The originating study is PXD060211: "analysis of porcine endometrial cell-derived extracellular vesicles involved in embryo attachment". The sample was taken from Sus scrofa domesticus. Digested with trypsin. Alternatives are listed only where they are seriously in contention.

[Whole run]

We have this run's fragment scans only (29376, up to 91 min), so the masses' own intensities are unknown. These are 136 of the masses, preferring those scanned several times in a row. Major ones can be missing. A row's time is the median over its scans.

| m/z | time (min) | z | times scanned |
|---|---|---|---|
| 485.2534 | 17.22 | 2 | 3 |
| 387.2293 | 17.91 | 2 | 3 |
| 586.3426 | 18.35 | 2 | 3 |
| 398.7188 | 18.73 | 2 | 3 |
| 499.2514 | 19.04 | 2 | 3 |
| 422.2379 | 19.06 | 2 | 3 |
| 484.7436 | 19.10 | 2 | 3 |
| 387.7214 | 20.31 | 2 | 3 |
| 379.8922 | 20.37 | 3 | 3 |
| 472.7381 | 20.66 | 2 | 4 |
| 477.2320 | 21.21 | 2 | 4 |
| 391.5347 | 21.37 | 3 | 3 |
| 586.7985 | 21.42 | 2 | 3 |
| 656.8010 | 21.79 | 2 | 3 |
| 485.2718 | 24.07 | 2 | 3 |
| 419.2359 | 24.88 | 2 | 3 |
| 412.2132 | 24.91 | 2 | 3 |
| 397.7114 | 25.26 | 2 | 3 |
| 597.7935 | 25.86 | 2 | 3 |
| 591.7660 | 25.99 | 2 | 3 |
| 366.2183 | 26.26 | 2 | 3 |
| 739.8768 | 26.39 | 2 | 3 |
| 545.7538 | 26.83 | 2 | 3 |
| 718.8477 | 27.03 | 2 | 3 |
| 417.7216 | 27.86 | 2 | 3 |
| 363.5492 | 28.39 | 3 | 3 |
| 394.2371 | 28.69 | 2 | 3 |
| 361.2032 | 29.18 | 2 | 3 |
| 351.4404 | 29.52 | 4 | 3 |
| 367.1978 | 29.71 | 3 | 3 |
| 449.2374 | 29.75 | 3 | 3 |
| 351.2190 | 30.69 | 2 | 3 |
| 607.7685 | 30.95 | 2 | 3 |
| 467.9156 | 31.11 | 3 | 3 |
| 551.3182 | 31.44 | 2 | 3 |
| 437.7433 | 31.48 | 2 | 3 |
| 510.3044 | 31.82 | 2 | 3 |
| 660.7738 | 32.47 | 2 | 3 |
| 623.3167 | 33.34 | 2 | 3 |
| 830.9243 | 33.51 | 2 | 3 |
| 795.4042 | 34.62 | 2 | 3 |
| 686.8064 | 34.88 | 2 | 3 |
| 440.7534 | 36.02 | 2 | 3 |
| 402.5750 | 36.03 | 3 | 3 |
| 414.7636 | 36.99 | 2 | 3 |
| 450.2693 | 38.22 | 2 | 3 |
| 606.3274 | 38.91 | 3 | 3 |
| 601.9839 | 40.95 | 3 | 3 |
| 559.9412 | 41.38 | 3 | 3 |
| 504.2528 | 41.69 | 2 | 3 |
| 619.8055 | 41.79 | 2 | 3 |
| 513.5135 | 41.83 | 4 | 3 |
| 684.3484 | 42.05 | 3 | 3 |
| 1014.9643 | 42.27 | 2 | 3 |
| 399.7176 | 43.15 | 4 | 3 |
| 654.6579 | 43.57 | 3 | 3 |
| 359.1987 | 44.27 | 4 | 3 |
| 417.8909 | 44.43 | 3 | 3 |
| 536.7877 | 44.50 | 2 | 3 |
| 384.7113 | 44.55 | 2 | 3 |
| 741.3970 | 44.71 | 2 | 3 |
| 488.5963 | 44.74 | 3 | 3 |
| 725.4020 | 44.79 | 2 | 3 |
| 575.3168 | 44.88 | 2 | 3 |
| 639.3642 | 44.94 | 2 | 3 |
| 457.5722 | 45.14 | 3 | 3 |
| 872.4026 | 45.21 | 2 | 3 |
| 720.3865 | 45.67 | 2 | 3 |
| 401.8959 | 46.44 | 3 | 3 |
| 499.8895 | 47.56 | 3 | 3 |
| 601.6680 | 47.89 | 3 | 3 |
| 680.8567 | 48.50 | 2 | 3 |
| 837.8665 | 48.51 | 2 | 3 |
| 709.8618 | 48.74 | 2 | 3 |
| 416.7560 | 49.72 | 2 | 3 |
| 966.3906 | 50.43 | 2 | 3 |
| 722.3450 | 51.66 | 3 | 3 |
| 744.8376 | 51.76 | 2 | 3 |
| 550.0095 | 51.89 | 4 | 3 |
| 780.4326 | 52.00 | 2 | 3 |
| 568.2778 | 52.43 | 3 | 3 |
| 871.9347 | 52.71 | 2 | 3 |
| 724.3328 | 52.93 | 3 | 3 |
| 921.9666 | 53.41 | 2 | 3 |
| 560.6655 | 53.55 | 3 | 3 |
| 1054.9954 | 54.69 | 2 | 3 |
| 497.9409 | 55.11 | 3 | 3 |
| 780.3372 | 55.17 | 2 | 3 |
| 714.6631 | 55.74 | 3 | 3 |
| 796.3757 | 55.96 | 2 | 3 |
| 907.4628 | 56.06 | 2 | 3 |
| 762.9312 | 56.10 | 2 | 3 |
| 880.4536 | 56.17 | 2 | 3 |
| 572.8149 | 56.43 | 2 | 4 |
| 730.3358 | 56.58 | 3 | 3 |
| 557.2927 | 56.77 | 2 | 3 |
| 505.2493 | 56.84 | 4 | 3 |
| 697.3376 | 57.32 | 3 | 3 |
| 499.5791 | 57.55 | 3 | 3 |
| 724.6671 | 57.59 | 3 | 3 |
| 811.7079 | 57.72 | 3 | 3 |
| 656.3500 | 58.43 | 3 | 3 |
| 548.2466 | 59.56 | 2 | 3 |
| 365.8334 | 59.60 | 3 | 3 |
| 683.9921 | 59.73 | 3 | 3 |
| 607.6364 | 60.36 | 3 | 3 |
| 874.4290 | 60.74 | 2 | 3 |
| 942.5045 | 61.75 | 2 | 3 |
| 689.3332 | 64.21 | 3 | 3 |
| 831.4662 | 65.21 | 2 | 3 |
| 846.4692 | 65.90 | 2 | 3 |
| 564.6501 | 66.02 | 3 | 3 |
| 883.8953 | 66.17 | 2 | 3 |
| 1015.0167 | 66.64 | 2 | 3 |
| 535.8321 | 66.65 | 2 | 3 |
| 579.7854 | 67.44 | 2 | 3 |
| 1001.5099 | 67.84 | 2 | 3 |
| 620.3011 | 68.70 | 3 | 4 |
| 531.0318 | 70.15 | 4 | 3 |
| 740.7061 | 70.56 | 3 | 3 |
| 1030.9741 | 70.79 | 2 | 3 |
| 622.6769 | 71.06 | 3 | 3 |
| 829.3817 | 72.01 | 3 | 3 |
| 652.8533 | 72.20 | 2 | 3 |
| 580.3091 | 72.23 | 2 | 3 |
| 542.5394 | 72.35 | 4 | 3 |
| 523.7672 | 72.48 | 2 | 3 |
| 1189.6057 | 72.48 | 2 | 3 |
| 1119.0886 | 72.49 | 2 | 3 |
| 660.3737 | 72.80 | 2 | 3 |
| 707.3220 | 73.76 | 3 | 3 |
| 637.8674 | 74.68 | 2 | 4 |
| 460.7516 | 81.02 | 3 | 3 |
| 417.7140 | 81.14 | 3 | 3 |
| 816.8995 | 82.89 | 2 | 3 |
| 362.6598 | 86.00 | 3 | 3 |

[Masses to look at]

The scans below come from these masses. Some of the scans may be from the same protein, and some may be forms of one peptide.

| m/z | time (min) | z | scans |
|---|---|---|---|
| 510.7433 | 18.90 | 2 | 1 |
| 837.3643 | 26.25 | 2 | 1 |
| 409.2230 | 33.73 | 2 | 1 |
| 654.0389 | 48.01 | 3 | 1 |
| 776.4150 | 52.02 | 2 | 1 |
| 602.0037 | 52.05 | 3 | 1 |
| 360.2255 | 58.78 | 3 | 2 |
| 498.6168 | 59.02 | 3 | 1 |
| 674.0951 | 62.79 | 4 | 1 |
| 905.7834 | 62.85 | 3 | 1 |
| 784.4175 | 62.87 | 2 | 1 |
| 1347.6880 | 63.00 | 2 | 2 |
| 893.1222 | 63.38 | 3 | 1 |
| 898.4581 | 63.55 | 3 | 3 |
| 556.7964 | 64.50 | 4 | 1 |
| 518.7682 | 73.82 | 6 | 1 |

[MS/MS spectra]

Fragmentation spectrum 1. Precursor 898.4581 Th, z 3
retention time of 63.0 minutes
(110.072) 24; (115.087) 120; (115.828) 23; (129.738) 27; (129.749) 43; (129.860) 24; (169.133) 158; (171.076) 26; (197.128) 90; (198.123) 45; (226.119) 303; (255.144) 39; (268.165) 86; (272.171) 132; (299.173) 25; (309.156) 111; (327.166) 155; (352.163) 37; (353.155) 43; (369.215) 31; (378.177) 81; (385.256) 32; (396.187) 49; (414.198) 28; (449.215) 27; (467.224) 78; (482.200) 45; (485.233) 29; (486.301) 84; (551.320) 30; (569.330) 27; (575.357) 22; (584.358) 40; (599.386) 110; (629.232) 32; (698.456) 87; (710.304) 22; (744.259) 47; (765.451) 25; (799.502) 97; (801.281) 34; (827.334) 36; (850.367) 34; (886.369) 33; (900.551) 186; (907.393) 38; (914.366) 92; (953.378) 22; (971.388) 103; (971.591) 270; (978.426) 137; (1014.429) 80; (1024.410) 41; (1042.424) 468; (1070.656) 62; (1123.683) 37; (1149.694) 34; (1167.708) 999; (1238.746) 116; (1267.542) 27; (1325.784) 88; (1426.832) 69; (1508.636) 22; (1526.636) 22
Proposed peptides:
* SQHEM[Oxidation]DGLGAPQTSAPVATTVITIPR (confidence 0.99)
Ions assigned:
(110.072) 24 = imm(H); (115.087) 120 = n/a; (115.828) 23 = n/a; (129.738) 27 = n/a; (129.749) 43 = n/a; (129.860) 24 = n/a; (169.133) 158 = internal-PV-28; (171.076) 26 = n/a; (197.128) 90 = internal-PV; (198.123) 45 = internal-PQ-28; (226.119) 303 = internal-PQ; (255.144) 39 = y2-17; (268.165) 86 = internal-APV; (272.171) 132 = y2; (299.173) 25 = internal-GLGA; (309.156) 111 = internal-PQT-18; (327.166) 155 = internal-PQT; (352.163) 37 = n/a; (353.155) 43 = b3; (369.215) 31 = internal-PVAT; (378.177) 81 = n/a; (385.256) 32 = y3; (396.187) 49 = n/a; (414.198) 28 = internal-PQTS; (449.215) 27 = n/a; (467.224) 78 = n/a; (482.200) 45 = b4; (485.233) 29 = internal-PQTSA; (486.301) 84 = y4; (551.320) 30 = n/a; (569.330) 27 = internal-PVATTV; (575.357) 22 = y11-18(2+); (584.358) 40 = y11(2+); (599.386) 110 = y5; (629.232) 32 = b5; (698.456) 87 = y6; (710.304) 22 = n/a; (744.259) 47 = b6; (765.451) 25 = n/a; (799.502) 97 = y7; (801.281) 34 = b7; (827.334) 36 = n/a; (850.367) 34 = b8-64; (886.369) 33 = a8; (900.551) 186 = y8; (907.393) 38 = b9-64; (914.366) 92 = b8; (953.378) 22 = b9-18; (971.388) 103 = b9; (971.591) 270 = y9; (978.426) 137 = b10-64; (1014.429) 80 = a10; (1024.410) 41 = b10-18; (1042.424) 468 = b10; (1070.656) 62 = y10; (1123.683) 37 = n/a; (1149.694) 34 = y11-18; (1167.708) 999 = y11; (1238.746) 116 = y12; (1267.542) 27 = b12; (1325.784) 88 = y13; (1426.832) 69 = y14; (1508.636) 22 = b15-18; (1526.636) 22 = n/a

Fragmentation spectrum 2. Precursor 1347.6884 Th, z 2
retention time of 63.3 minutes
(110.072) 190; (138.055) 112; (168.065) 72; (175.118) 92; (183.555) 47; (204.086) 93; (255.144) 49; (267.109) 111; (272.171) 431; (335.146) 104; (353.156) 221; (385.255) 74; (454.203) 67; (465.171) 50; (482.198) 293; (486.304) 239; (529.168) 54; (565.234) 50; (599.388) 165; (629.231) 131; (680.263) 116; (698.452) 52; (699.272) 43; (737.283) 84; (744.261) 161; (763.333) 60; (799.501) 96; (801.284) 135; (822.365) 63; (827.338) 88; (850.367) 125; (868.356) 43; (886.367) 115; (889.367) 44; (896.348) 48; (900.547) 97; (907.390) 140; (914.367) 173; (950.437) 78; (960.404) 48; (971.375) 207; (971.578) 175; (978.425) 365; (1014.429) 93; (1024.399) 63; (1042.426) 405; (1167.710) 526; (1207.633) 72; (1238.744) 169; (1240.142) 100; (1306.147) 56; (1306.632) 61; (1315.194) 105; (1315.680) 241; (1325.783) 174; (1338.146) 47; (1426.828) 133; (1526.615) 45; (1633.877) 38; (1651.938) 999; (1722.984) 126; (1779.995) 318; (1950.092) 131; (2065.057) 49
Proposed peptides:
* SQHEM[Oxidation]DGLGAPQTSAPVATTVITIPR with an M+1 precursor (confidence 0.99)
Ions assigned:
(110.072) 190 = imm(H); (138.055) 112 = n/a; (168.065) 72 = n/a; (175.118) 92 = y1; (183.555) 47 = n/a; (204.086) 93 = n/a; (255.144) 49 = y2-17; (267.109) 111 = internal-HE; (272.171) 431 = y2; (335.146) 104 = b3-18; (353.156) 221 = b3; (385.255) 74 = y3; (454.203) 67 = a4; (465.171) 50 = b4-17; (482.198) 293 = b4; (486.304) 239 = y4; (529.168) 54 = internal-HEM[Oxidation]D; (565.234) 50 = b5-64; (599.388) 165 = y5; (629.231) 131 = b5; (680.263) 116 = b6-64; (698.452) 52 = y6; (699.272) 43 = n/a; (737.283) 84 = b7-64; (744.261) 161 = b6; (763.333) 60 = n/a; (799.501) 96 = y7; (801.284) 135 = b7; (822.365) 63 = n/a; (827.338) 88 = n/a; (850.367) 125 = b8-64; (868.356) 43 = n/a; (886.367) 115 = a8; (889.367) 44 = n/a; (896.348) 48 = b8-18; (900.547) 97 = y8; (907.390) 140 = b9-64; (914.367) 173 = b8; (950.437) 78 = n/a; (960.404) 48 = n/a; (971.375) 207 = b9; (971.578) 175 = y9; (978.425) 365 = b10-64; (1014.429) 93 = a10; (1024.399) 63 = b10-18; (1042.426) 405 = b10; (1167.710) 526 = y11; (1207.633) 72 = n/a; (1238.744) 169 = y12; (1240.142) 100 = n/a; (1306.147) 56 = n/a; (1306.632) 61 = n/a; (1315.194) 105 = n/a; (1315.680) 241 = n/a; (1325.783) 174 = y13; (1338.146) 47 = n/a; (1426.828) 133 = y14; (1526.615) 45 = n/a; (1633.877) 38 = n/a; (1651.938) 999 = y16; (1722.984) 126 = y17; (1779.995) 318 = y18; (1950.092) 131 = y20; (2065.057) 49 = n/a

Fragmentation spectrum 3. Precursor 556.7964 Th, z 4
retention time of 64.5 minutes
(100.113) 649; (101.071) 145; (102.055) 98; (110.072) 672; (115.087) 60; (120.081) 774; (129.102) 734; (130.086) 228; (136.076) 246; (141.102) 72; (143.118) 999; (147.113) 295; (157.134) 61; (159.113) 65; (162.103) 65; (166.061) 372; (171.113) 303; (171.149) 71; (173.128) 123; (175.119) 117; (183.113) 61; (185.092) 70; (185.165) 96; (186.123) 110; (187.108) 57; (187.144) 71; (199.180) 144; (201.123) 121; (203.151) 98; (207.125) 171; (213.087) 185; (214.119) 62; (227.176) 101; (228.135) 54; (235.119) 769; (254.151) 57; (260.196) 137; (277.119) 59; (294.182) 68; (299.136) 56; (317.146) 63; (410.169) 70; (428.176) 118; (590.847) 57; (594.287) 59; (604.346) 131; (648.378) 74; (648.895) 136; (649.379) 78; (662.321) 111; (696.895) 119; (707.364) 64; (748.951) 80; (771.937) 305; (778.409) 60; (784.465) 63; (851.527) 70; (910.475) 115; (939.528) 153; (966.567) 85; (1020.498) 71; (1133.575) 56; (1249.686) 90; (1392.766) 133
Proposed peptides:
* AVPHPDSQPDTIDHDLLLLK (confidence 0.90)
Ions assigned:
(100.113) 649 = n/a; (101.071) 145 = imm(Q); (102.055) 98 = n/a; (110.072) 672 = imm(H); (115.087) 60 = n/a; (120.081) 774 = n/a; (129.102) 734 = y1-18; (130.086) 228 = y1-17; (136.076) 246 = n/a; (141.102) 72 = n/a; (143.118) 999 = a2; (147.113) 295 = y1; (157.134) 61 = n/a; (159.113) 65 = n/a; (162.103) 65 = n/a; (166.061) 372 = n/a; (171.113) 303 = b2; (171.149) 71 = n/a; (173.128) 123 = n/a; (175.119) 117 = n/a; (183.113) 61 = n/a; (185.092) 70 = n/a; (185.165) 96 = n/a; (186.123) 110 = n/a; (187.108) 57 = n/a; (187.144) 71 = y3(2+); (199.180) 144 = n/a; (201.123) 121 = n/a; (203.151) 98 = n/a; (207.125) 171 = n/a; (213.087) 185 = n/a; (214.119) 62 = n/a; (227.176) 101 = n/a; (228.135) 54 = n/a; (235.119) 769 = n/a; (254.151) 57 = n/a; (260.196) 137 = y2; (277.119) 59 = n/a; (294.182) 68 = n/a; (299.136) 56 = n/a; (317.146) 63 = n/a; (410.169) 70 = n/a; (428.176) 118 = internal-PDSQ; (590.847) 57 = y10(2+); (594.287) 59 = n/a; (604.346) 131 = n/a; (648.378) 74 = n/a; (648.895) 136 = n/a; (649.379) 78 = n/a; (662.321) 111 = n/a; (696.895) 119 = y12(2+); (707.364) 64 = n/a; (748.951) 80 = n/a; (771.937) 305 = n/a; (778.409) 60 = n/a; (784.465) 63 = n/a; (851.527) 70 = y7; (910.475) 115 = y16(2+); (939.528) 153 = n/a; (966.567) 85 = y8; (1020.498) 71 = n/a; (1133.575) 56 = n/a; (1249.686) 90 = n/a; (1392.766) 133 = y12

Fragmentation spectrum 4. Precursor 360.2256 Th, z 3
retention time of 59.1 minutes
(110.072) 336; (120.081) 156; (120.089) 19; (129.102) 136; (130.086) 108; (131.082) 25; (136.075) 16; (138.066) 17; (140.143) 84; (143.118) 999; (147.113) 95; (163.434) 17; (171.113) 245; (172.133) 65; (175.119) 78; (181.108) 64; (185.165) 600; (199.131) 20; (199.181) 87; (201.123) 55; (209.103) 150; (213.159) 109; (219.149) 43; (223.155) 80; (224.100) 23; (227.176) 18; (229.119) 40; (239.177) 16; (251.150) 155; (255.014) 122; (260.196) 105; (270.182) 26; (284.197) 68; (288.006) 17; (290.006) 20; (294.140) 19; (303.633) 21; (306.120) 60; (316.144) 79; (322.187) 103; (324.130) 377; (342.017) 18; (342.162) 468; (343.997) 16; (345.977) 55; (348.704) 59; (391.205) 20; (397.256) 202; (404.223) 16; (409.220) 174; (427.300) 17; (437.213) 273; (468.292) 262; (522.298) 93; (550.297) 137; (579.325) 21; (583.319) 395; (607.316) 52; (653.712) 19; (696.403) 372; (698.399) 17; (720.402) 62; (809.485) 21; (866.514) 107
Proposed peptides:
* VLGLLDAHLK (confidence 0.99)
Ions assigned:
(110.072) 336 = imm(H); (120.081) 156 = n/a; (120.089) 19 = n/a; (129.102) 136 = y1-18; (130.086) 108 = y1-17; (131.082) 25 = n/a; (136.075) 16 = n/a; (138.066) 17 = n/a; (140.143) 84 = n/a; (143.118) 999 = n/a; (147.113) 95 = y1; (163.434) 17 = n/a; (171.113) 245 = n/a; (172.133) 65 = n/a; (175.119) 78 = n/a; (181.108) 64 = n/a; (185.165) 600 = a2; (199.131) 20 = y3(2+); (199.181) 87 = n/a; (201.123) 55 = n/a; (209.103) 150 = n/a; (213.159) 109 = b2; (219.149) 43 = n/a; (223.155) 80 = n/a; (224.100) 23 = n/a; (227.176) 18 = n/a; (229.119) 40 = n/a; (239.177) 16 = n/a; (251.150) 155 = n/a; (255.014) 122 = n/a; (260.196) 105 = y2; (270.182) 26 = b3; (284.197) 68 = internal-LGL; (288.006) 17 = n/a; (290.006) 20 = n/a; (294.140) 19 = n/a; (303.633) 21 = n/a; (306.120) 60 = n/a; (316.144) 79 = n/a; (322.187) 103 = internal-AHL; (324.130) 377 = internal-DAH; (342.017) 18 = n/a; (342.162) 468 = n/a; (343.997) 16 = n/a; (345.977) 55 = n/a; (348.704) 59 = y6(2+); (391.205) 20 = n/a; (397.256) 202 = y3; (404.223) 16 = n/a; (409.220) 174 = n/a; (427.300) 17 = n/a; (437.213) 273 = internal-LDAH; (468.292) 262 = y4; (522.298) 93 = n/a; (550.297) 137 = n/a; (579.325) 21 = n/a; (583.319) 395 = y5; (607.316) 52 = n/a; (653.712) 19 = n/a; (696.403) 372 = y6; (698.399) 17 = n/a; (720.402) 62 = n/a; (809.485) 21 = y7; (866.514) 107 = y8

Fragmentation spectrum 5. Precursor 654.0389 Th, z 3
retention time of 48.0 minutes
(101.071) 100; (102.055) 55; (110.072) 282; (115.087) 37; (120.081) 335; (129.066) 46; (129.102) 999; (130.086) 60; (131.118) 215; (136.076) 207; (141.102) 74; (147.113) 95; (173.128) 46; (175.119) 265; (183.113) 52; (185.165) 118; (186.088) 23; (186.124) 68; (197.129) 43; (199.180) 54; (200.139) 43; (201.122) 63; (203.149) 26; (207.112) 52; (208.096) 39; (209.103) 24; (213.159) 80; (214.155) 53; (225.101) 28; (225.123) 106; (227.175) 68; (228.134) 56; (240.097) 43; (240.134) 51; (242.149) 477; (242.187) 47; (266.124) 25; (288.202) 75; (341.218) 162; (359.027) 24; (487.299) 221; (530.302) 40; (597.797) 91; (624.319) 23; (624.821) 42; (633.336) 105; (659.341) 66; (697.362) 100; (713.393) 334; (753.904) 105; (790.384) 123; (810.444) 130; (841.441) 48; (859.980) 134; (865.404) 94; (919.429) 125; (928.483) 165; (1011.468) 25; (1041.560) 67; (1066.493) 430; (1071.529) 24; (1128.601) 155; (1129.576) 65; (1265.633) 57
Proposed peptides:
* LQVLLGAHSLSQPEPSKR (confidence 0.99)
Ions assigned:
(101.071) 100 = imm(Q); (102.055) 55 = imm(E); (110.072) 282 = imm(H); (115.087) 37 = n/a; (120.081) 335 = n/a; (129.066) 46 = n/a; (129.102) 999 = n/a; (130.086) 60 = n/a; (131.118) 215 = n/a; (136.076) 207 = n/a; (141.102) 74 = n/a; (147.113) 95 = n/a; (173.128) 46 = n/a; (175.119) 265 = y1; (183.113) 52 = n/a; (185.165) 118 = n/a; (186.088) 23 = n/a; (186.124) 68 = n/a; (197.129) 43 = n/a; (199.180) 54 = n/a; (200.139) 43 = n/a; (201.122) 63 = n/a; (203.149) 26 = n/a; (207.112) 52 = n/a; (208.096) 39 = n/a; (209.103) 24 = n/a; (213.159) 80 = n/a; (214.155) 53 = a2; (225.101) 28 = n/a; (225.123) 106 = b2-17; (227.175) 68 = n/a; (228.134) 56 = n/a; (240.097) 43 = n/a; (240.134) 51 = n/a; (242.149) 477 = b2; (242.187) 47 = n/a; (266.124) 25 = internal-GAH; (288.202) 75 = n/a; (341.218) 162 = b3; (359.027) 24 = n/a; (487.299) 221 = y4; (530.302) 40 = n/a; (597.797) 91 = n/a; (624.319) 23 = n/a; (624.821) 42 = y11-17(2+); (633.336) 105 = y11(2+); (659.341) 66 = n/a; (697.362) 100 = y13(2+); (713.393) 334 = y6; (753.904) 105 = y14(2+); (790.384) 123 = n/a; (810.444) 130 = y15(2+); (841.441) 48 = n/a; (859.980) 134 = y16(2+); (865.404) 94 = n/a; (919.429) 125 = n/a; (928.483) 165 = y8; (1011.468) 25 = n/a; (1041.560) 67 = y9; (1066.493) 430 = n/a; (1071.529) 24 = n/a; (1128.601) 155 = y10; (1129.576) 65 = n/a; (1265.633) 57 = n/a

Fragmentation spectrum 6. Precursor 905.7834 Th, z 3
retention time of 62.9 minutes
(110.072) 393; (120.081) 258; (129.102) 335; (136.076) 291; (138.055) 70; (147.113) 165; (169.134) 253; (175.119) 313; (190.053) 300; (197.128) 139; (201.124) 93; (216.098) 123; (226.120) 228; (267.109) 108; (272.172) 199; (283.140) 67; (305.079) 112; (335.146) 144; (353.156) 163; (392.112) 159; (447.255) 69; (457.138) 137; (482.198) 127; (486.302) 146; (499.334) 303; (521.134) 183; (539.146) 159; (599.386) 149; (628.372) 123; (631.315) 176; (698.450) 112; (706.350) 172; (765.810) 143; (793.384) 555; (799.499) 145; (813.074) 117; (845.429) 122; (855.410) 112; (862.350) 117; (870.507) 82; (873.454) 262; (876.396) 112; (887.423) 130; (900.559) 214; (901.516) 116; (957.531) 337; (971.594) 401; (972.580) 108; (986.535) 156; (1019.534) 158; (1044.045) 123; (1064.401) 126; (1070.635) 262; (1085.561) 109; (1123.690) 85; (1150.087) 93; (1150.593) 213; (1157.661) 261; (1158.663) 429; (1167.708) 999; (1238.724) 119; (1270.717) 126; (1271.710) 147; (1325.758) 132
Relative to scan 1, this peptide measures about 21.98 Da heavier. The peaks in common include scan 1's y5, y6, y7, y8, y9, y11, y12 and y13. Shifted by that mass: scan 1's b10 to 1064.40.
Proposed peptides:
* SQHEM[Oxidation]DGLGAPQTSAPVATTVITIPR with a sodium ion in place of a proton (+21.982 Da) (unlocalised) (confidence 0.90)
Ions assigned:
(110.072) 393 = imm(H); (120.081) 258 = n/a; (129.102) 335 = n/a; (136.076) 291 = n/a; (138.055) 70 = n/a; (147.113) 165 = n/a; (169.134) 253 = n/a; (175.119) 313 = y1; (190.053) 300 = n/a; (197.128) 139 = n/a; (201.124) 93 = n/a; (216.098) 123 = b2; (226.120) 228 = internal-GAP; (267.109) 108 = n/a; (272.172) 199 = y2; (283.140) 67 = n/a; (305.079) 112 = n/a; (335.146) 144 = b3-18; (353.156) 163 = b3; (392.112) 159 = n/a; (447.255) 69 = n/a; (457.138) 137 = n/a; (482.198) 127 = b4; (486.302) 146 = y4; (499.334) 303 = n/a; (521.134) 183 = n/a; (539.146) 159 = n/a; (599.386) 149 = y5; (628.372) 123 = n/a; (631.315) 176 = n/a; (698.450) 112 = y6; (706.350) 172 = n/a; (765.810) 143 = b15-18(2+); (793.384) 555 = n/a; (799.499) 145 = y7; (813.074) 117 = n/a; (845.429) 122 = n/a; (855.410) 112 = n/a; (862.350) 117 = n/a; (870.507) 82 = n/a; (873.454) 262 = n/a; (876.396) 112 = n/a; (887.423) 130 = n/a; (900.559) 214 = y8; (901.516) 116 = n/a; (957.531) 337 = n/a; (971.594) 401 = y9; (972.580) 108 = n/a; (986.535) 156 = n/a; (1019.534) 158 = n/a; (1044.045) 123 = y21(2+); (1064.401) 126 = b10; (1070.635) 262 = n/a; (1085.561) 109 = n/a; (1123.690) 85 = n/a; (1150.087) 93 = n/a; (1150.593) 213 = n/a; (1157.661) 261 = n/a; (1158.663) 429 = n/a; (1167.708) 999 = y11; (1238.724) 119 = y12; (1270.717) 126 = n/a; (1271.710) 147 = n/a; (1325.758) 132 = y13

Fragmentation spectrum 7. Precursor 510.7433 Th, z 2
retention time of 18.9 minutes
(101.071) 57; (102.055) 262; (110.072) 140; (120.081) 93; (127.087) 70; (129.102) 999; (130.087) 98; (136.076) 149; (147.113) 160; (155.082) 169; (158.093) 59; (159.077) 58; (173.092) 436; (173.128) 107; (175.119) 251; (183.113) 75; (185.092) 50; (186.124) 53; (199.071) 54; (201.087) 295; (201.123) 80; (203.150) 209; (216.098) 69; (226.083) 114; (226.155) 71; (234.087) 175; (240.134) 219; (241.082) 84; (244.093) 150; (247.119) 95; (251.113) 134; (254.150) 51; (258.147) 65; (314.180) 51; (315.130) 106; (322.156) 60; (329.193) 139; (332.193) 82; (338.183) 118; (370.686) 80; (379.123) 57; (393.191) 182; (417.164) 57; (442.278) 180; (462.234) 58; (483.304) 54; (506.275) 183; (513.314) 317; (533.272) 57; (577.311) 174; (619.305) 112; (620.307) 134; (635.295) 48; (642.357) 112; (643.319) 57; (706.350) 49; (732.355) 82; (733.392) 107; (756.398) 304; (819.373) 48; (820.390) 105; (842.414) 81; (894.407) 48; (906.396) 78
Proposed peptides:
* AENEALAM[Oxidation]R (confidence 0.99)
Ions assigned:
(101.071) 57 = n/a; (102.055) 262 = imm(E); (110.072) 140 = n/a; (120.081) 93 = n/a; (127.087) 70 = n/a; (129.102) 999 = n/a; (130.087) 98 = n/a; (136.076) 149 = n/a; (147.113) 160 = n/a; (155.082) 169 = n/a; (158.093) 59 = y1-17; (159.077) 58 = n/a; (173.092) 436 = a2; (173.128) 107 = n/a; (175.119) 251 = y1; (183.113) 75 = n/a; (185.092) 50 = n/a; (186.124) 53 = n/a; (199.071) 54 = n/a; (201.087) 295 = b2; (201.123) 80 = n/a; (203.150) 209 = n/a; (216.098) 69 = n/a; (226.083) 114 = n/a; (226.155) 71 = n/a; (234.087) 175 = n/a; (240.134) 219 = n/a; (241.082) 84 = n/a; (244.093) 150 = n/a; (247.119) 95 = n/a; (251.113) 134 = n/a; (254.150) 51 = n/a; (258.147) 65 = n/a; (314.180) 51 = n/a; (315.130) 106 = b3; (322.156) 60 = y2; (329.193) 139 = y3-64; (332.193) 82 = n/a; (338.183) 118 = n/a; (370.686) 80 = n/a; (379.123) 57 = n/a; (393.191) 182 = y3; (417.164) 57 = n/a; (442.278) 180 = y4-64; (462.234) 58 = n/a; (483.304) 54 = n/a; (506.275) 183 = y4; (513.314) 317 = y5-64; (533.272) 57 = n/a; (577.311) 174 = y5; (619.305) 112 = n/a; (620.307) 134 = n/a; (635.295) 48 = n/a; (642.357) 112 = y6-64; (643.319) 57 = n/a; (706.350) 49 = y6; (732.355) 82 = n/a; (733.392) 107 = n/a; (756.398) 304 = y7-64; (819.373) 48 = n/a; (820.390) 105 = y7; (842.414) 81 = n/a; (894.407) 48 = n/a; (906.396) 78 = n/a

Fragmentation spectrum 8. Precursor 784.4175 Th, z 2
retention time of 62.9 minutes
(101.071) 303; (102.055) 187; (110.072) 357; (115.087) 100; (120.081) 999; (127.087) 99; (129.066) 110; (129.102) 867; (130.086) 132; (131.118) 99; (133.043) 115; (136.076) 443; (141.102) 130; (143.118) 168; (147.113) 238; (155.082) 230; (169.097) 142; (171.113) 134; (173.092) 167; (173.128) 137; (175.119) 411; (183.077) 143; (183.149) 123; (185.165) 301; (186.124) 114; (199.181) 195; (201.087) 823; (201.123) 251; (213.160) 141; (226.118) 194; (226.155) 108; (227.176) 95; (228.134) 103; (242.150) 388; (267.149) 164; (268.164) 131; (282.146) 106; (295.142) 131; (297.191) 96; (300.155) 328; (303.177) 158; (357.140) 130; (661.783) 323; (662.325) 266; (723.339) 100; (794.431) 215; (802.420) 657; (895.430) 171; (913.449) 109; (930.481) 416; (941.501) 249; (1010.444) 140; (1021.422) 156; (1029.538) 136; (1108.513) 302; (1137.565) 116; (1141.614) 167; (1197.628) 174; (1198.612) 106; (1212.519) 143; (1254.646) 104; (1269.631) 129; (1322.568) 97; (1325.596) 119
Proposed peptides:
* AELGPAVQPLAW[Dioxidation]QR (confidence 0.85)
* none of these (confidence 0.15)
Ions assigned:
(101.071) 303 = imm(Q); (102.055) 187 = imm(E); (110.072) 357 = n/a; (115.087) 100 = n/a; (120.081) 999 = n/a; (127.087) 99 = n/a; (129.066) 110 = n/a; (129.102) 867 = n/a; (130.086) 132 = n/a; (131.118) 99 = n/a; (133.043) 115 = n/a; (136.076) 443 = n/a; (141.102) 130 = n/a; (143.118) 168 = n/a; (147.113) 238 = n/a; (155.082) 230 = n/a; (169.097) 142 = n/a; (171.113) 134 = n/a; (173.092) 167 = a2; (173.128) 137 = n/a; (175.119) 411 = y1; (183.077) 143 = b2-18; (183.149) 123 = n/a; (185.165) 301 = n/a; (186.124) 114 = n/a; (199.181) 195 = n/a; (201.087) 823 = b2; (201.123) 251 = n/a; (213.160) 141 = n/a; (226.118) 194 = internal-GPA; (226.155) 108 = n/a; (227.176) 95 = n/a; (228.134) 103 = n/a; (242.150) 388 = n/a; (267.149) 164 = n/a; (268.164) 131 = internal-LGP; (282.146) 106 = internal-ELG-18; (295.142) 131 = n/a; (297.191) 96 = n/a; (300.155) 328 = internal-ELG; (303.177) 158 = y2; (357.140) 130 = n/a; (661.783) 323 = n/a; (662.325) 266 = n/a; (723.339) 100 = n/a; (794.431) 215 = n/a; (802.420) 657 = y6; (895.430) 171 = n/a; (913.449) 109 = y7-17; (930.481) 416 = y7; (941.501) 249 = n/a; (1010.444) 140 = n/a; (1021.422) 156 = n/a; (1029.538) 136 = y8; (1108.513) 302 = n/a; (1137.565) 116 = n/a; (1141.614) 167 = n/a; (1197.628) 174 = y10; (1198.612) 106 = n/a; (1212.519) 143 = n/a; (1254.646) 104 = y11; (1269.631) 129 = n/a; (1322.568) 97 = n/a; (1325.596) 119 = n/a

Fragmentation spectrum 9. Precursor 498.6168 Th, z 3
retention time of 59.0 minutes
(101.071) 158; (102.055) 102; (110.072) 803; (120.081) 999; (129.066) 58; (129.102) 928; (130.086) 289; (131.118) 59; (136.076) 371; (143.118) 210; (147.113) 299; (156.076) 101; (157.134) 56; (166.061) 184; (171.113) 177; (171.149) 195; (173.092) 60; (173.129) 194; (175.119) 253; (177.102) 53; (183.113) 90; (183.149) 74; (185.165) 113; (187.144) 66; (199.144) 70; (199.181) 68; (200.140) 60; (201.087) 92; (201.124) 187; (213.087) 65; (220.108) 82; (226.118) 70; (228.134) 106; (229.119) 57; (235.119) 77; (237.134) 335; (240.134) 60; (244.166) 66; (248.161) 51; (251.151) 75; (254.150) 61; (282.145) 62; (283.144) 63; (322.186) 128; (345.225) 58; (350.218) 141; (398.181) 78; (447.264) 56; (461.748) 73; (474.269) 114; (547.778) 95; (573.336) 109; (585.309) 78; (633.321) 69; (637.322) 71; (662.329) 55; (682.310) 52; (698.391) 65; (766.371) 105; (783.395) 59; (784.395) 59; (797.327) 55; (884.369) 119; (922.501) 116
Proposed peptides: no reliable match

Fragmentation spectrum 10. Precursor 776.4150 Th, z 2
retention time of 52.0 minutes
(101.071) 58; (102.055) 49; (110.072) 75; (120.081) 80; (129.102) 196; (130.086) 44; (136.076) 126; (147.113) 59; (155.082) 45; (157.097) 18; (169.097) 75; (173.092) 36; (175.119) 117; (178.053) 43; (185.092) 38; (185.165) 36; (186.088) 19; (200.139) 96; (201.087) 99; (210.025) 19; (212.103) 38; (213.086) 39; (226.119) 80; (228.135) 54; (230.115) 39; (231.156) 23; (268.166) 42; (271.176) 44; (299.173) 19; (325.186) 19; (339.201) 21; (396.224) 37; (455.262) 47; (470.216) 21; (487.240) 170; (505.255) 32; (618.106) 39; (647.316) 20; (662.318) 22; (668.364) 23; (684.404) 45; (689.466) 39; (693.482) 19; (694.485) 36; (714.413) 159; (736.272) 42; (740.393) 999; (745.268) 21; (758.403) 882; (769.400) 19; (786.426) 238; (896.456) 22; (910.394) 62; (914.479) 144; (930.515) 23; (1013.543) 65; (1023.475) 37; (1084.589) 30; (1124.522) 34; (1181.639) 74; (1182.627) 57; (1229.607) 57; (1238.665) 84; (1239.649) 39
Relative to scan 8, the neutral mass is about 16.01 Da lighter. Shared peaks include that scan's b2 and y1. Moved by the same mass: that scan's y6 to 786.43, y7 to 914.48, y8 to 1013.54, y10 to 1181.64, y11 to 1238.67.
Proposed peptides:
* AELGPAVQPLAW[Oxidation]QR (confidence 0.70)
* none of these (confidence 0.30)
Ions assigned:
(101.071) 58 = imm(Q); (102.055) 49 = imm(E); (110.072) 75 = n/a; (120.081) 80 = n/a; (129.102) 196 = n/a; (130.086) 44 = n/a; (136.076) 126 = n/a; (147.113) 59 = n/a; (155.082) 45 = n/a; (157.097) 18 = n/a; (169.097) 75 = n/a; (173.092) 36 = a2; (175.119) 117 = y1; (178.053) 43 = n/a; (185.092) 38 = n/a; (185.165) 36 = n/a; (186.088) 19 = n/a; (200.139) 96 = n/a; (201.087) 99 = b2; (210.025) 19 = n/a; (212.103) 38 = n/a; (213.086) 39 = n/a; (226.119) 80 = n/a; (228.135) 54 = n/a; (230.115) 39 = n/a; (231.156) 23 = n/a; (268.166) 42 = n/a; (271.176) 44 = n/a; (299.173) 19 = n/a; (325.186) 19 = n/a; (339.201) 21 = n/a; (396.224) 37 = n/a; (455.262) 47 = n/a; (470.216) 21 = n/a; (487.240) 170 = y3-18; (505.255) 32 = y3; (618.106) 39 = n/a; (647.316) 20 = n/a; (662.318) 22 = n/a; (668.364) 23 = n/a; (684.404) 45 = n/a; (689.466) 39 = n/a; (693.482) 19 = n/a; (694.485) 36 = n/a; (714.413) 159 = n/a; (736.272) 42 = n/a; (740.393) 999 = n/a; (745.268) 21 = n/a; (758.403) 882 = n/a; (769.400) 19 = y6-17; (786.426) 238 = y6; (896.456) 22 = n/a; (910.394) 62 = n/a; (914.479) 144 = y7; (930.515) 23 = n/a; (1013.543) 65 = y8; (1023.475) 37 = n/a; (1084.589) 30 = y9; (1124.522) 34 = n/a; (1181.639) 74 = y10; (1182.627) 57 = n/a; (1229.607) 57 = n/a; (1238.665) 84 = y11; (1239.649) 39 = n/a

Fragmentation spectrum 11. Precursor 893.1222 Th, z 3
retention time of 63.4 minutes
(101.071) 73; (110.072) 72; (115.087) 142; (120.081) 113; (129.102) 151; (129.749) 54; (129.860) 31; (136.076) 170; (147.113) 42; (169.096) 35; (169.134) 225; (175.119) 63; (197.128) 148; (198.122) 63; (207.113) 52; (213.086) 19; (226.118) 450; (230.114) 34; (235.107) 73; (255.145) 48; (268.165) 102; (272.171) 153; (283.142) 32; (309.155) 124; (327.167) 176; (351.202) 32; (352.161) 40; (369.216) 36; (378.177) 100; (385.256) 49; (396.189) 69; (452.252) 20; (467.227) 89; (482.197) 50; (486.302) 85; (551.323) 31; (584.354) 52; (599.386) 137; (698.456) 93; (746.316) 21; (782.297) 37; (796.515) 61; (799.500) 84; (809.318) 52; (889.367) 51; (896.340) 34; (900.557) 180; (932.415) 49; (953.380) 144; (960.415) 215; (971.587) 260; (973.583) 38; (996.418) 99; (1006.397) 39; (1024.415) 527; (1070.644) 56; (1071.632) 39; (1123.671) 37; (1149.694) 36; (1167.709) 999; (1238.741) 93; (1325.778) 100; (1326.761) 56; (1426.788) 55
Against scan 1, the neutral mass is about 16.01 Da lighter. Recurring here: scan 1's y7, y8, y9, y10, y11, y11(2+), y12 and y13.
Proposed peptides:
* SQHEMDGLGAPQTSAPVATTVITIPR (confidence 0.99)
Ions assigned:
(101.071) 73 = imm(Q); (110.072) 72 = imm(H); (115.087) 142 = n/a; (120.081) 113 = n/a; (129.102) 151 = n/a; (129.749) 54 = n/a; (129.860) 31 = n/a; (136.076) 170 = n/a; (147.113) 42 = n/a; (169.096) 35 = n/a; (169.134) 225 = n/a; (175.119) 63 = y1; (197.128) 148 = n/a; (198.122) 63 = n/a; (207.113) 52 = n/a; (213.086) 19 = n/a; (226.118) 450 = internal-GAP; (230.114) 34 = n/a; (235.107) 73 = n/a; (255.145) 48 = y2-17; (268.165) 102 = internal-APV; (272.171) 153 = y2; (283.142) 32 = n/a; (309.155) 124 = internal-PQT-18; (327.167) 176 = internal-PQT; (351.202) 32 = n/a; (352.161) 40 = n/a; (369.216) 36 = n/a; (378.177) 100 = n/a; (385.256) 49 = y3; (396.189) 69 = n/a; (452.252) 20 = n/a; (467.227) 89 = n/a; (482.197) 50 = b4; (486.302) 85 = y4; (551.323) 31 = n/a; (584.354) 52 = y11(2+); (599.386) 137 = y5; (698.456) 93 = y6; (746.316) 21 = n/a; (782.297) 37 = n/a; (796.515) 61 = n/a; (799.500) 84 = y7; (809.318) 52 = n/a; (889.367) 51 = n/a; (896.340) 34 = n/a; (900.557) 180 = y8; (932.415) 49 = n/a; (953.380) 144 = n/a; (960.415) 215 = n/a; (971.587) 260 = y9; (973.583) 38 = n/a; (996.418) 99 = n/a; (1006.397) 39 = n/a; (1024.415) 527 = n/a; (1070.644) 56 = y10; (1071.632) 39 = n/a; (1123.671) 37 = n/a; (1149.694) 36 = y11-18; (1167.709) 999 = y11; (1238.741) 93 = y12; (1325.778) 100 = y13; (1326.761) 56 = n/a; (1426.788) 55 = n/a

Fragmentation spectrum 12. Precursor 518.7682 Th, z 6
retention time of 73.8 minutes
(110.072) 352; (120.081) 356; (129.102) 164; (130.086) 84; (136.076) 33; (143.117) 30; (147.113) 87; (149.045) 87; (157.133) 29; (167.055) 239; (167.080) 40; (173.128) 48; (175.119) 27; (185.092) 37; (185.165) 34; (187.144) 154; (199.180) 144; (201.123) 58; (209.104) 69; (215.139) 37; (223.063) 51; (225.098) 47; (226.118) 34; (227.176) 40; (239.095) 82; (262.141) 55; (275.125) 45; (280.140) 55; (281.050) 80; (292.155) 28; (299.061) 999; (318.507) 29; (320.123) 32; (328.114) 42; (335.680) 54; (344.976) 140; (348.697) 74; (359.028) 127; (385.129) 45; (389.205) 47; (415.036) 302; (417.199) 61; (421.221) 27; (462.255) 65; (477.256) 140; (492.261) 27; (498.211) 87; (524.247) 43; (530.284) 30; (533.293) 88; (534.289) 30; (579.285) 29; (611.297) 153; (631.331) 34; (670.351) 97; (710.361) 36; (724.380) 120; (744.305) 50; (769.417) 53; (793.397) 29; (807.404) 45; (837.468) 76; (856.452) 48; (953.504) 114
Proposed peptides: not identified

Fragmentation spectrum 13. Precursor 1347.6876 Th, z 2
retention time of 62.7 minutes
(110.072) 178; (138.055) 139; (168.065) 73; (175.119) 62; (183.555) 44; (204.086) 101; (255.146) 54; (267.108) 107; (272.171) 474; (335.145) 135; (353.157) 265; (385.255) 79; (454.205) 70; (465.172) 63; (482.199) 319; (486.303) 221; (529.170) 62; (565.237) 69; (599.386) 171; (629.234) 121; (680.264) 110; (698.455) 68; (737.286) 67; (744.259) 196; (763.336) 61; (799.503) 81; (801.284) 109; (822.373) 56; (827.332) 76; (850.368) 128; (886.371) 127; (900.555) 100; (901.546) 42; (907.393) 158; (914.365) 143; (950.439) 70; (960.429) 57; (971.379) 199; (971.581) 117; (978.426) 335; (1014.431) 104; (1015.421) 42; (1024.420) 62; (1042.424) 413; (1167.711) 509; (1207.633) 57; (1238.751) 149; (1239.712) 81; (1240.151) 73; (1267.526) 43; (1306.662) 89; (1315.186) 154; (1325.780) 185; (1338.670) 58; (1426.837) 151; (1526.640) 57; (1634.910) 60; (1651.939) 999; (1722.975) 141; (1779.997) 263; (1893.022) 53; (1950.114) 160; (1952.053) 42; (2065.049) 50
Proposed peptides:
* SQHEM[Oxidation]DGLGAPQTSAPVATTVITIPR with an M+1 precursor (confidence 0.99)
Ions assigned:
(110.072) 178 = imm(H); (138.055) 139 = n/a; (168.065) 73 = n/a; (175.119) 62 = y1; (183.555) 44 = n/a; (204.086) 101 = n/a; (255.146) 54 = y2-17; (267.108) 107 = internal-HE; (272.171) 474 = y2; (335.145) 135 = b3-18; (353.157) 265 = b3; (385.255) 79 = y3; (454.205) 70 = a4; (465.172) 63 = b4-17; (482.199) 319 = b4; (486.303) 221 = y4; (529.170) 62 = internal-HEM[Oxidation]D; (565.237) 69 = b5-64; (599.386) 171 = y5; (629.234) 121 = b5; (680.264) 110 = b6-64; (698.455) 68 = y6; (737.286) 67 = b7-64; (744.259) 196 = b6; (763.336) 61 = n/a; (799.503) 81 = y7; (801.284) 109 = b7; (822.373) 56 = n/a; (827.332) 76 = n/a; (850.368) 128 = b8-64; (886.371) 127 = a8; (900.555) 100 = y8; (901.546) 42 = n/a; (907.393) 158 = b9-64; (914.365) 143 = b8; (950.439) 70 = n/a; (960.429) 57 = n/a; (971.379) 199 = b9; (971.581) 117 = y9; (978.426) 335 = b10-64; (1014.431) 104 = a10; (1015.421) 42 = n/a; (1024.420) 62 = b10-18; (1042.424) 413 = b10; (1167.711) 509 = y11; (1207.633) 57 = n/a; (1238.751) 149 = y12; (1239.712) 81 = n/a; (1240.151) 73 = n/a; (1267.526) 43 = b12; (1306.662) 89 = n/a; (1315.186) 154 = precursor-64(2+); (1325.780) 185 = y13; (1338.670) 58 = precursor-17(2+); (1426.837) 151 = y14; (1526.640) 57 = b15; (1634.910) 60 = y16-17; (1651.939) 999 = y16; (1722.975) 141 = y17; (1779.997) 263 = y18; (1893.022) 53 = n/a; (1950.114) 160 = y20; (1952.053) 42 = n/a; (2065.049) 50 = n/a

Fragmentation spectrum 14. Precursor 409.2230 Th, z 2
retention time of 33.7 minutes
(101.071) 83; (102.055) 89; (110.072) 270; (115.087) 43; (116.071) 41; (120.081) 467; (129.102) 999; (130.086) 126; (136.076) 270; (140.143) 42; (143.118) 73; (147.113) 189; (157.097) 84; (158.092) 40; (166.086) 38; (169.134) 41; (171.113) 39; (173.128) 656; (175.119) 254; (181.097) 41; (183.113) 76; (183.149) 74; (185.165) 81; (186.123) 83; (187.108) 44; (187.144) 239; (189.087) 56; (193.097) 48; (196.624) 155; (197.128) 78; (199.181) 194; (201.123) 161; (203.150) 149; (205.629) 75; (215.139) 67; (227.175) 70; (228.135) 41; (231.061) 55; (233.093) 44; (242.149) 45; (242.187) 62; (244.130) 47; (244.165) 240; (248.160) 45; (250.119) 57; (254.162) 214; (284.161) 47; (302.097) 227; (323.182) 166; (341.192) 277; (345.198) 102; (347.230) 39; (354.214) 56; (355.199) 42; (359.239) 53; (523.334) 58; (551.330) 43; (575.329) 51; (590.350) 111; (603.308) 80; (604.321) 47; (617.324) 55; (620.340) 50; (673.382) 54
Proposed peptides:
* TLEDAIR (confidence 0.80)
* none of these (confidence 0.20)
Ions assigned:
(101.071) 83 = n/a; (102.055) 89 = imm(E); (110.072) 270 = n/a; (115.087) 43 = n/a; (116.071) 41 = n/a; (120.081) 467 = n/a; (129.102) 999 = n/a; (130.086) 126 = n/a; (136.076) 270 = n/a; (140.143) 42 = n/a; (143.118) 73 = n/a; (147.113) 189 = n/a; (157.097) 84 = n/a; (158.092) 40 = y1-17; (166.086) 38 = n/a; (169.134) 41 = n/a; (171.113) 39 = n/a; (173.128) 656 = n/a; (175.119) 254 = y1; (181.097) 41 = n/a; (183.113) 76 = n/a; (183.149) 74 = n/a; (185.165) 81 = n/a; (186.123) 83 = n/a; (187.108) 44 = n/a; (187.144) 239 = a2; (189.087) 56 = n/a; (193.097) 48 = n/a; (196.624) 155 = n/a; (197.128) 78 = b2-18; (199.181) 194 = n/a; (201.123) 161 = n/a; (203.150) 149 = n/a; (205.629) 75 = n/a; (215.139) 67 = b2; (227.175) 70 = n/a; (228.135) 41 = n/a; (231.061) 55 = n/a; (233.093) 44 = n/a; (242.149) 45 = n/a; (242.187) 62 = n/a; (244.130) 47 = n/a; (244.165) 240 = n/a; (248.160) 45 = n/a; (250.119) 57 = n/a; (254.162) 214 = n/a; (284.161) 47 = n/a; (302.097) 227 = n/a; (323.182) 166 = n/a; (341.192) 277 = n/a; (345.198) 102 = n/a; (347.230) 39 = n/a; (354.214) 56 = n/a; (355.199) 42 = n/a; (359.239) 53 = y3; (523.334) 58 = n/a; (551.330) 43 = n/a; (575.329) 51 = n/a; (590.350) 111 = n/a; (603.308) 80 = y5; (604.321) 47 = n/a; (617.324) 55 = n/a; (620.340) 50 = n/a; (673.382) 54 = n/a

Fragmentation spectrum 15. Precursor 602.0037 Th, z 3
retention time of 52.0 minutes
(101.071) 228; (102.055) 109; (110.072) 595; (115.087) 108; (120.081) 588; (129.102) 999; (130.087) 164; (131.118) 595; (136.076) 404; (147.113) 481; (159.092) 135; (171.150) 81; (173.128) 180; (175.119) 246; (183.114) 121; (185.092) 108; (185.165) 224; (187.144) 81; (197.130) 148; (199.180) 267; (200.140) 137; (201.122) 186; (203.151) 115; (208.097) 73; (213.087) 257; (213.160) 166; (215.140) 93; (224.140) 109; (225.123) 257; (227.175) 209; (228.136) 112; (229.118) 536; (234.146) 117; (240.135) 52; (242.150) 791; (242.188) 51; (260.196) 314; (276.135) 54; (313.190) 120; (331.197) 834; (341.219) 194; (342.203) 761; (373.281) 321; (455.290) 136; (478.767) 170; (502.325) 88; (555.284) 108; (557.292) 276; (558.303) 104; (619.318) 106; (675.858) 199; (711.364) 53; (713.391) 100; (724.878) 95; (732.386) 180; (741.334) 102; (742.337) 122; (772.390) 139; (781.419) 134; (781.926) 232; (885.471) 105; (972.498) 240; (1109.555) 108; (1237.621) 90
Against scan 5, this peptide measures about 156.11 Da lighter. Shared peaks include that scan's b2 and b3. Shifted by that mass: scan 5's y4 to 331.20 (y3 here), y6 to 557.29 (y5 here), y8 to 772.39 (y7 here), y9 to 885.47 (y8 here), y10 to 972.50 (y9 here).
Proposed peptides:
* LQVLLGAHSLSQPEPSK (confidence 0.99)
Ions assigned:
(101.071) 228 = imm(Q); (102.055) 109 = imm(E); (110.072) 595 = imm(H); (115.087) 108 = n/a; (120.081) 588 = n/a; (129.102) 999 = y1-18; (130.087) 164 = y1-17; (131.118) 595 = n/a; (136.076) 404 = n/a; (147.113) 481 = y1; (159.092) 135 = n/a; (171.150) 81 = n/a; (173.128) 180 = n/a; (175.119) 246 = n/a; (183.114) 121 = n/a; (185.092) 108 = n/a; (185.165) 224 = n/a; (187.144) 81 = n/a; (197.130) 148 = n/a; (199.180) 267 = n/a; (200.140) 137 = n/a; (201.122) 186 = n/a; (203.151) 115 = n/a; (208.097) 73 = n/a; (213.087) 257 = n/a; (213.160) 166 = n/a; (215.140) 93 = n/a; (224.140) 109 = b2-18; (225.123) 257 = b2-17; (227.175) 209 = n/a; (228.136) 112 = n/a; (229.118) 536 = n/a; (234.146) 117 = y2; (240.135) 52 = n/a; (242.150) 791 = b2; (242.188) 51 = n/a; (260.196) 314 = n/a; (276.135) 54 = n/a; (313.190) 120 = y3-18; (331.197) 834 = y3; (341.219) 194 = b3; (342.203) 761 = n/a; (373.281) 321 = n/a; (455.290) 136 = n/a; (478.767) 170 = n/a; (502.325) 88 = n/a; (555.284) 108 = y10(2+); (557.292) 276 = y5; (558.303) 104 = n/a; (619.318) 106 = y12(2+); (675.858) 199 = y13(2+); (711.364) 53 = n/a; (713.391) 100 = n/a; (724.878) 95 = n/a; (732.386) 180 = y14(2+); (741.334) 102 = n/a; (742.337) 122 = n/a; (772.390) 139 = y7; (781.419) 134 = n/a; (781.926) 232 = y15(2+); (885.471) 105 = y8; (972.498) 240 = y9; (1109.555) 108 = y10; (1237.621) 90 = y12

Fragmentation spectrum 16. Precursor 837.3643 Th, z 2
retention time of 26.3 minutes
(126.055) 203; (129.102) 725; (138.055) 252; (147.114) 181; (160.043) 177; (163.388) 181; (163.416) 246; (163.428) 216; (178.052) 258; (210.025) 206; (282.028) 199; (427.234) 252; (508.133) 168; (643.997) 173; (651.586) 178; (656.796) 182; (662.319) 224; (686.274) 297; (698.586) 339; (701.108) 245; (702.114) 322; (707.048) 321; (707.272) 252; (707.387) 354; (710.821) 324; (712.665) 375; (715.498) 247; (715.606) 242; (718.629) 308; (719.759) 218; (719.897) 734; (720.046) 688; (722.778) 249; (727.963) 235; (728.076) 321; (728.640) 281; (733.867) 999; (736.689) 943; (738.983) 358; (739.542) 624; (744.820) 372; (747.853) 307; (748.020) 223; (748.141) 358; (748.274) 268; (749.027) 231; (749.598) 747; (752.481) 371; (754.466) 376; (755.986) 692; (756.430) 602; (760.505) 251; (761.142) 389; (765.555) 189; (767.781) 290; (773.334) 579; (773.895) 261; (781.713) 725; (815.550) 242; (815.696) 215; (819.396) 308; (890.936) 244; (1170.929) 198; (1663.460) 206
Proposed peptides: none found

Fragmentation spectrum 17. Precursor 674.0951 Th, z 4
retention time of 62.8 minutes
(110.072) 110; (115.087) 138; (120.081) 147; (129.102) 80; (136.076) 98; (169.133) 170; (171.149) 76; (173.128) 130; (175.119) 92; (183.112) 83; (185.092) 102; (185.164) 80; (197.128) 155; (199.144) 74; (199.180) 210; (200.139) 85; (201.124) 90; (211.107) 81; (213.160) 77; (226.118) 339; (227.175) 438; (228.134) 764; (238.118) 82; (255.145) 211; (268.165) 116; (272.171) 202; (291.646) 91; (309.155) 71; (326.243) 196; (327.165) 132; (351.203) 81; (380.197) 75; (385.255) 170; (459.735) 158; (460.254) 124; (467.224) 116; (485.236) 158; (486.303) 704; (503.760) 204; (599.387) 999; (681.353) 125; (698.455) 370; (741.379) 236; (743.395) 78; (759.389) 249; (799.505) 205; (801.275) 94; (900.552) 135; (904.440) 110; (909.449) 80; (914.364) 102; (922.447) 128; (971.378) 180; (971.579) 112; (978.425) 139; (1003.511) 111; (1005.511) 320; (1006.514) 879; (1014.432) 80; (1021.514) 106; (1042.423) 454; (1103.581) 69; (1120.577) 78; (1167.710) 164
The same neutral mass as scan 1, at another charge and at about the same time. The peaks in common include that scan's y3, y4, y5, y6, y7, y8, y9 and y11.
Proposed peptides:
* SQHEM[Oxidation]DGLGAPQTSAPVATTVITIPR (confidence 0.99)
Ions assigned:
(110.072) 110 = imm(H); (115.087) 138 = n/a; (120.081) 147 = n/a; (129.102) 80 = n/a; (136.076) 98 = n/a; (169.133) 170 = n/a; (171.149) 76 = n/a; (173.128) 130 = n/a; (175.119) 92 = y1; (183.112) 83 = n/a; (185.092) 102 = n/a; (185.164) 80 = n/a; (197.128) 155 = n/a; (199.144) 74 = n/a; (199.180) 210 = n/a; (200.139) 85 = n/a; (201.124) 90 = n/a; (211.107) 81 = n/a; (213.160) 77 = n/a; (226.118) 339 = internal-GAP; (227.175) 438 = n/a; (228.134) 764 = internal-GLG; (238.118) 82 = n/a; (255.145) 211 = y2-17; (268.165) 116 = internal-APV; (272.171) 202 = y2; (291.646) 91 = n/a; (309.155) 71 = internal-PQT-18; (326.243) 196 = n/a; (327.165) 132 = internal-PQT; (351.203) 81 = n/a; (380.197) 75 = n/a; (385.255) 170 = y3; (459.735) 158 = n/a; (460.254) 124 = n/a; (467.224) 116 = n/a; (485.236) 158 = internal-PQTSA; (486.303) 704 = y4; (503.760) 204 = n/a; (599.387) 999 = y5; (681.353) 125 = n/a; (698.455) 370 = y6; (741.379) 236 = n/a; (743.395) 78 = n/a; (759.389) 249 = n/a; (799.505) 205 = y7; (801.275) 94 = b7; (900.552) 135 = y8; (904.440) 110 = n/a; (909.449) 80 = n/a; (914.364) 102 = b8; (922.447) 128 = n/a; (971.378) 180 = b9; (971.579) 112 = y9; (978.425) 139 = b10-64; (1003.511) 111 = n/a; (1005.511) 320 = n/a; (1006.514) 879 = n/a; (1014.432) 80 = a10; (1021.514) 106 = n/a; (1042.423) 454 = b10; (1103.581) 69 = n/a; (1120.577) 78 = n/a; (1167.710) 164 = y11

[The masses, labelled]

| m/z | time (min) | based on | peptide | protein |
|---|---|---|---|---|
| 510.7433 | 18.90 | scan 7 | AENEALAM[Oxidation]R | B-cell receptor-associated protein (A0A480VNC1) |
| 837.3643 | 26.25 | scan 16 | no label | - |
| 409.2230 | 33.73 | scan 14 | TLEDAIR (uncertain) | Annexin (A0A480XZU6), if the peptide is right |
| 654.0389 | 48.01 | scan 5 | LQVLLGAHSLSQPEPSKR | CFD |
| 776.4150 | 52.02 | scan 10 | AELGPAVQPLAW[Oxidation]QR (uncertain) | CFD, if the peptide is right |
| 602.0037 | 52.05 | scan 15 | LQVLLGAHSLSQPEPSK | CFD |
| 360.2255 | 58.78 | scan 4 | VLGLLDAHLK | EEF1G |
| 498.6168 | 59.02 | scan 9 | no label | - |
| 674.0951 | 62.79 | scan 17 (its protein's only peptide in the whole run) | SQHEM[Oxidation]DGLGAPQTSAPVATTVITIPR | IFITM1 (rests on one peptide) |
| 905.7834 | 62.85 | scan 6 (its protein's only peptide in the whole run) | SQHEM[Oxidation]DGLGAPQTSAPVATTVITIPR with a sodium ion in place of a proton (+21.982 Da); the site is not settled | IFITM1 (rests on one peptide) |
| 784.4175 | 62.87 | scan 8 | AELGPAVQPLAW[Dioxidation]QR | CFD |
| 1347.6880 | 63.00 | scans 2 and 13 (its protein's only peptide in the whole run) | SQHEM[Oxidation]DGLGAPQTSAPVATTVITIPR with an M+1 precursor | IFITM1 (rests on one peptide) |
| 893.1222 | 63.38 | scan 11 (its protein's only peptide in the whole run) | SQHEMDGLGAPQTSAPVATTVITIPR | IFITM1 (rests on one peptide) |
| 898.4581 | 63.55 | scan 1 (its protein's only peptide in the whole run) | SQHEM[Oxidation]DGLGAPQTSAPVATTVITIPR | IFITM1 (rests on one peptide) |
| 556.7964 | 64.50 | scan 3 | AVPHPDSQPDTIDHDLLLLK | CFD |
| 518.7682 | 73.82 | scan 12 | no label | - |

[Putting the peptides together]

- Scans 3, 5, 8 and 15: 4 peptides of Complement factor D (CFD, P51779). These scans cover residues 77-94, 101-120 and 125-138 of its 259 residues. Scan 10 may belong here too.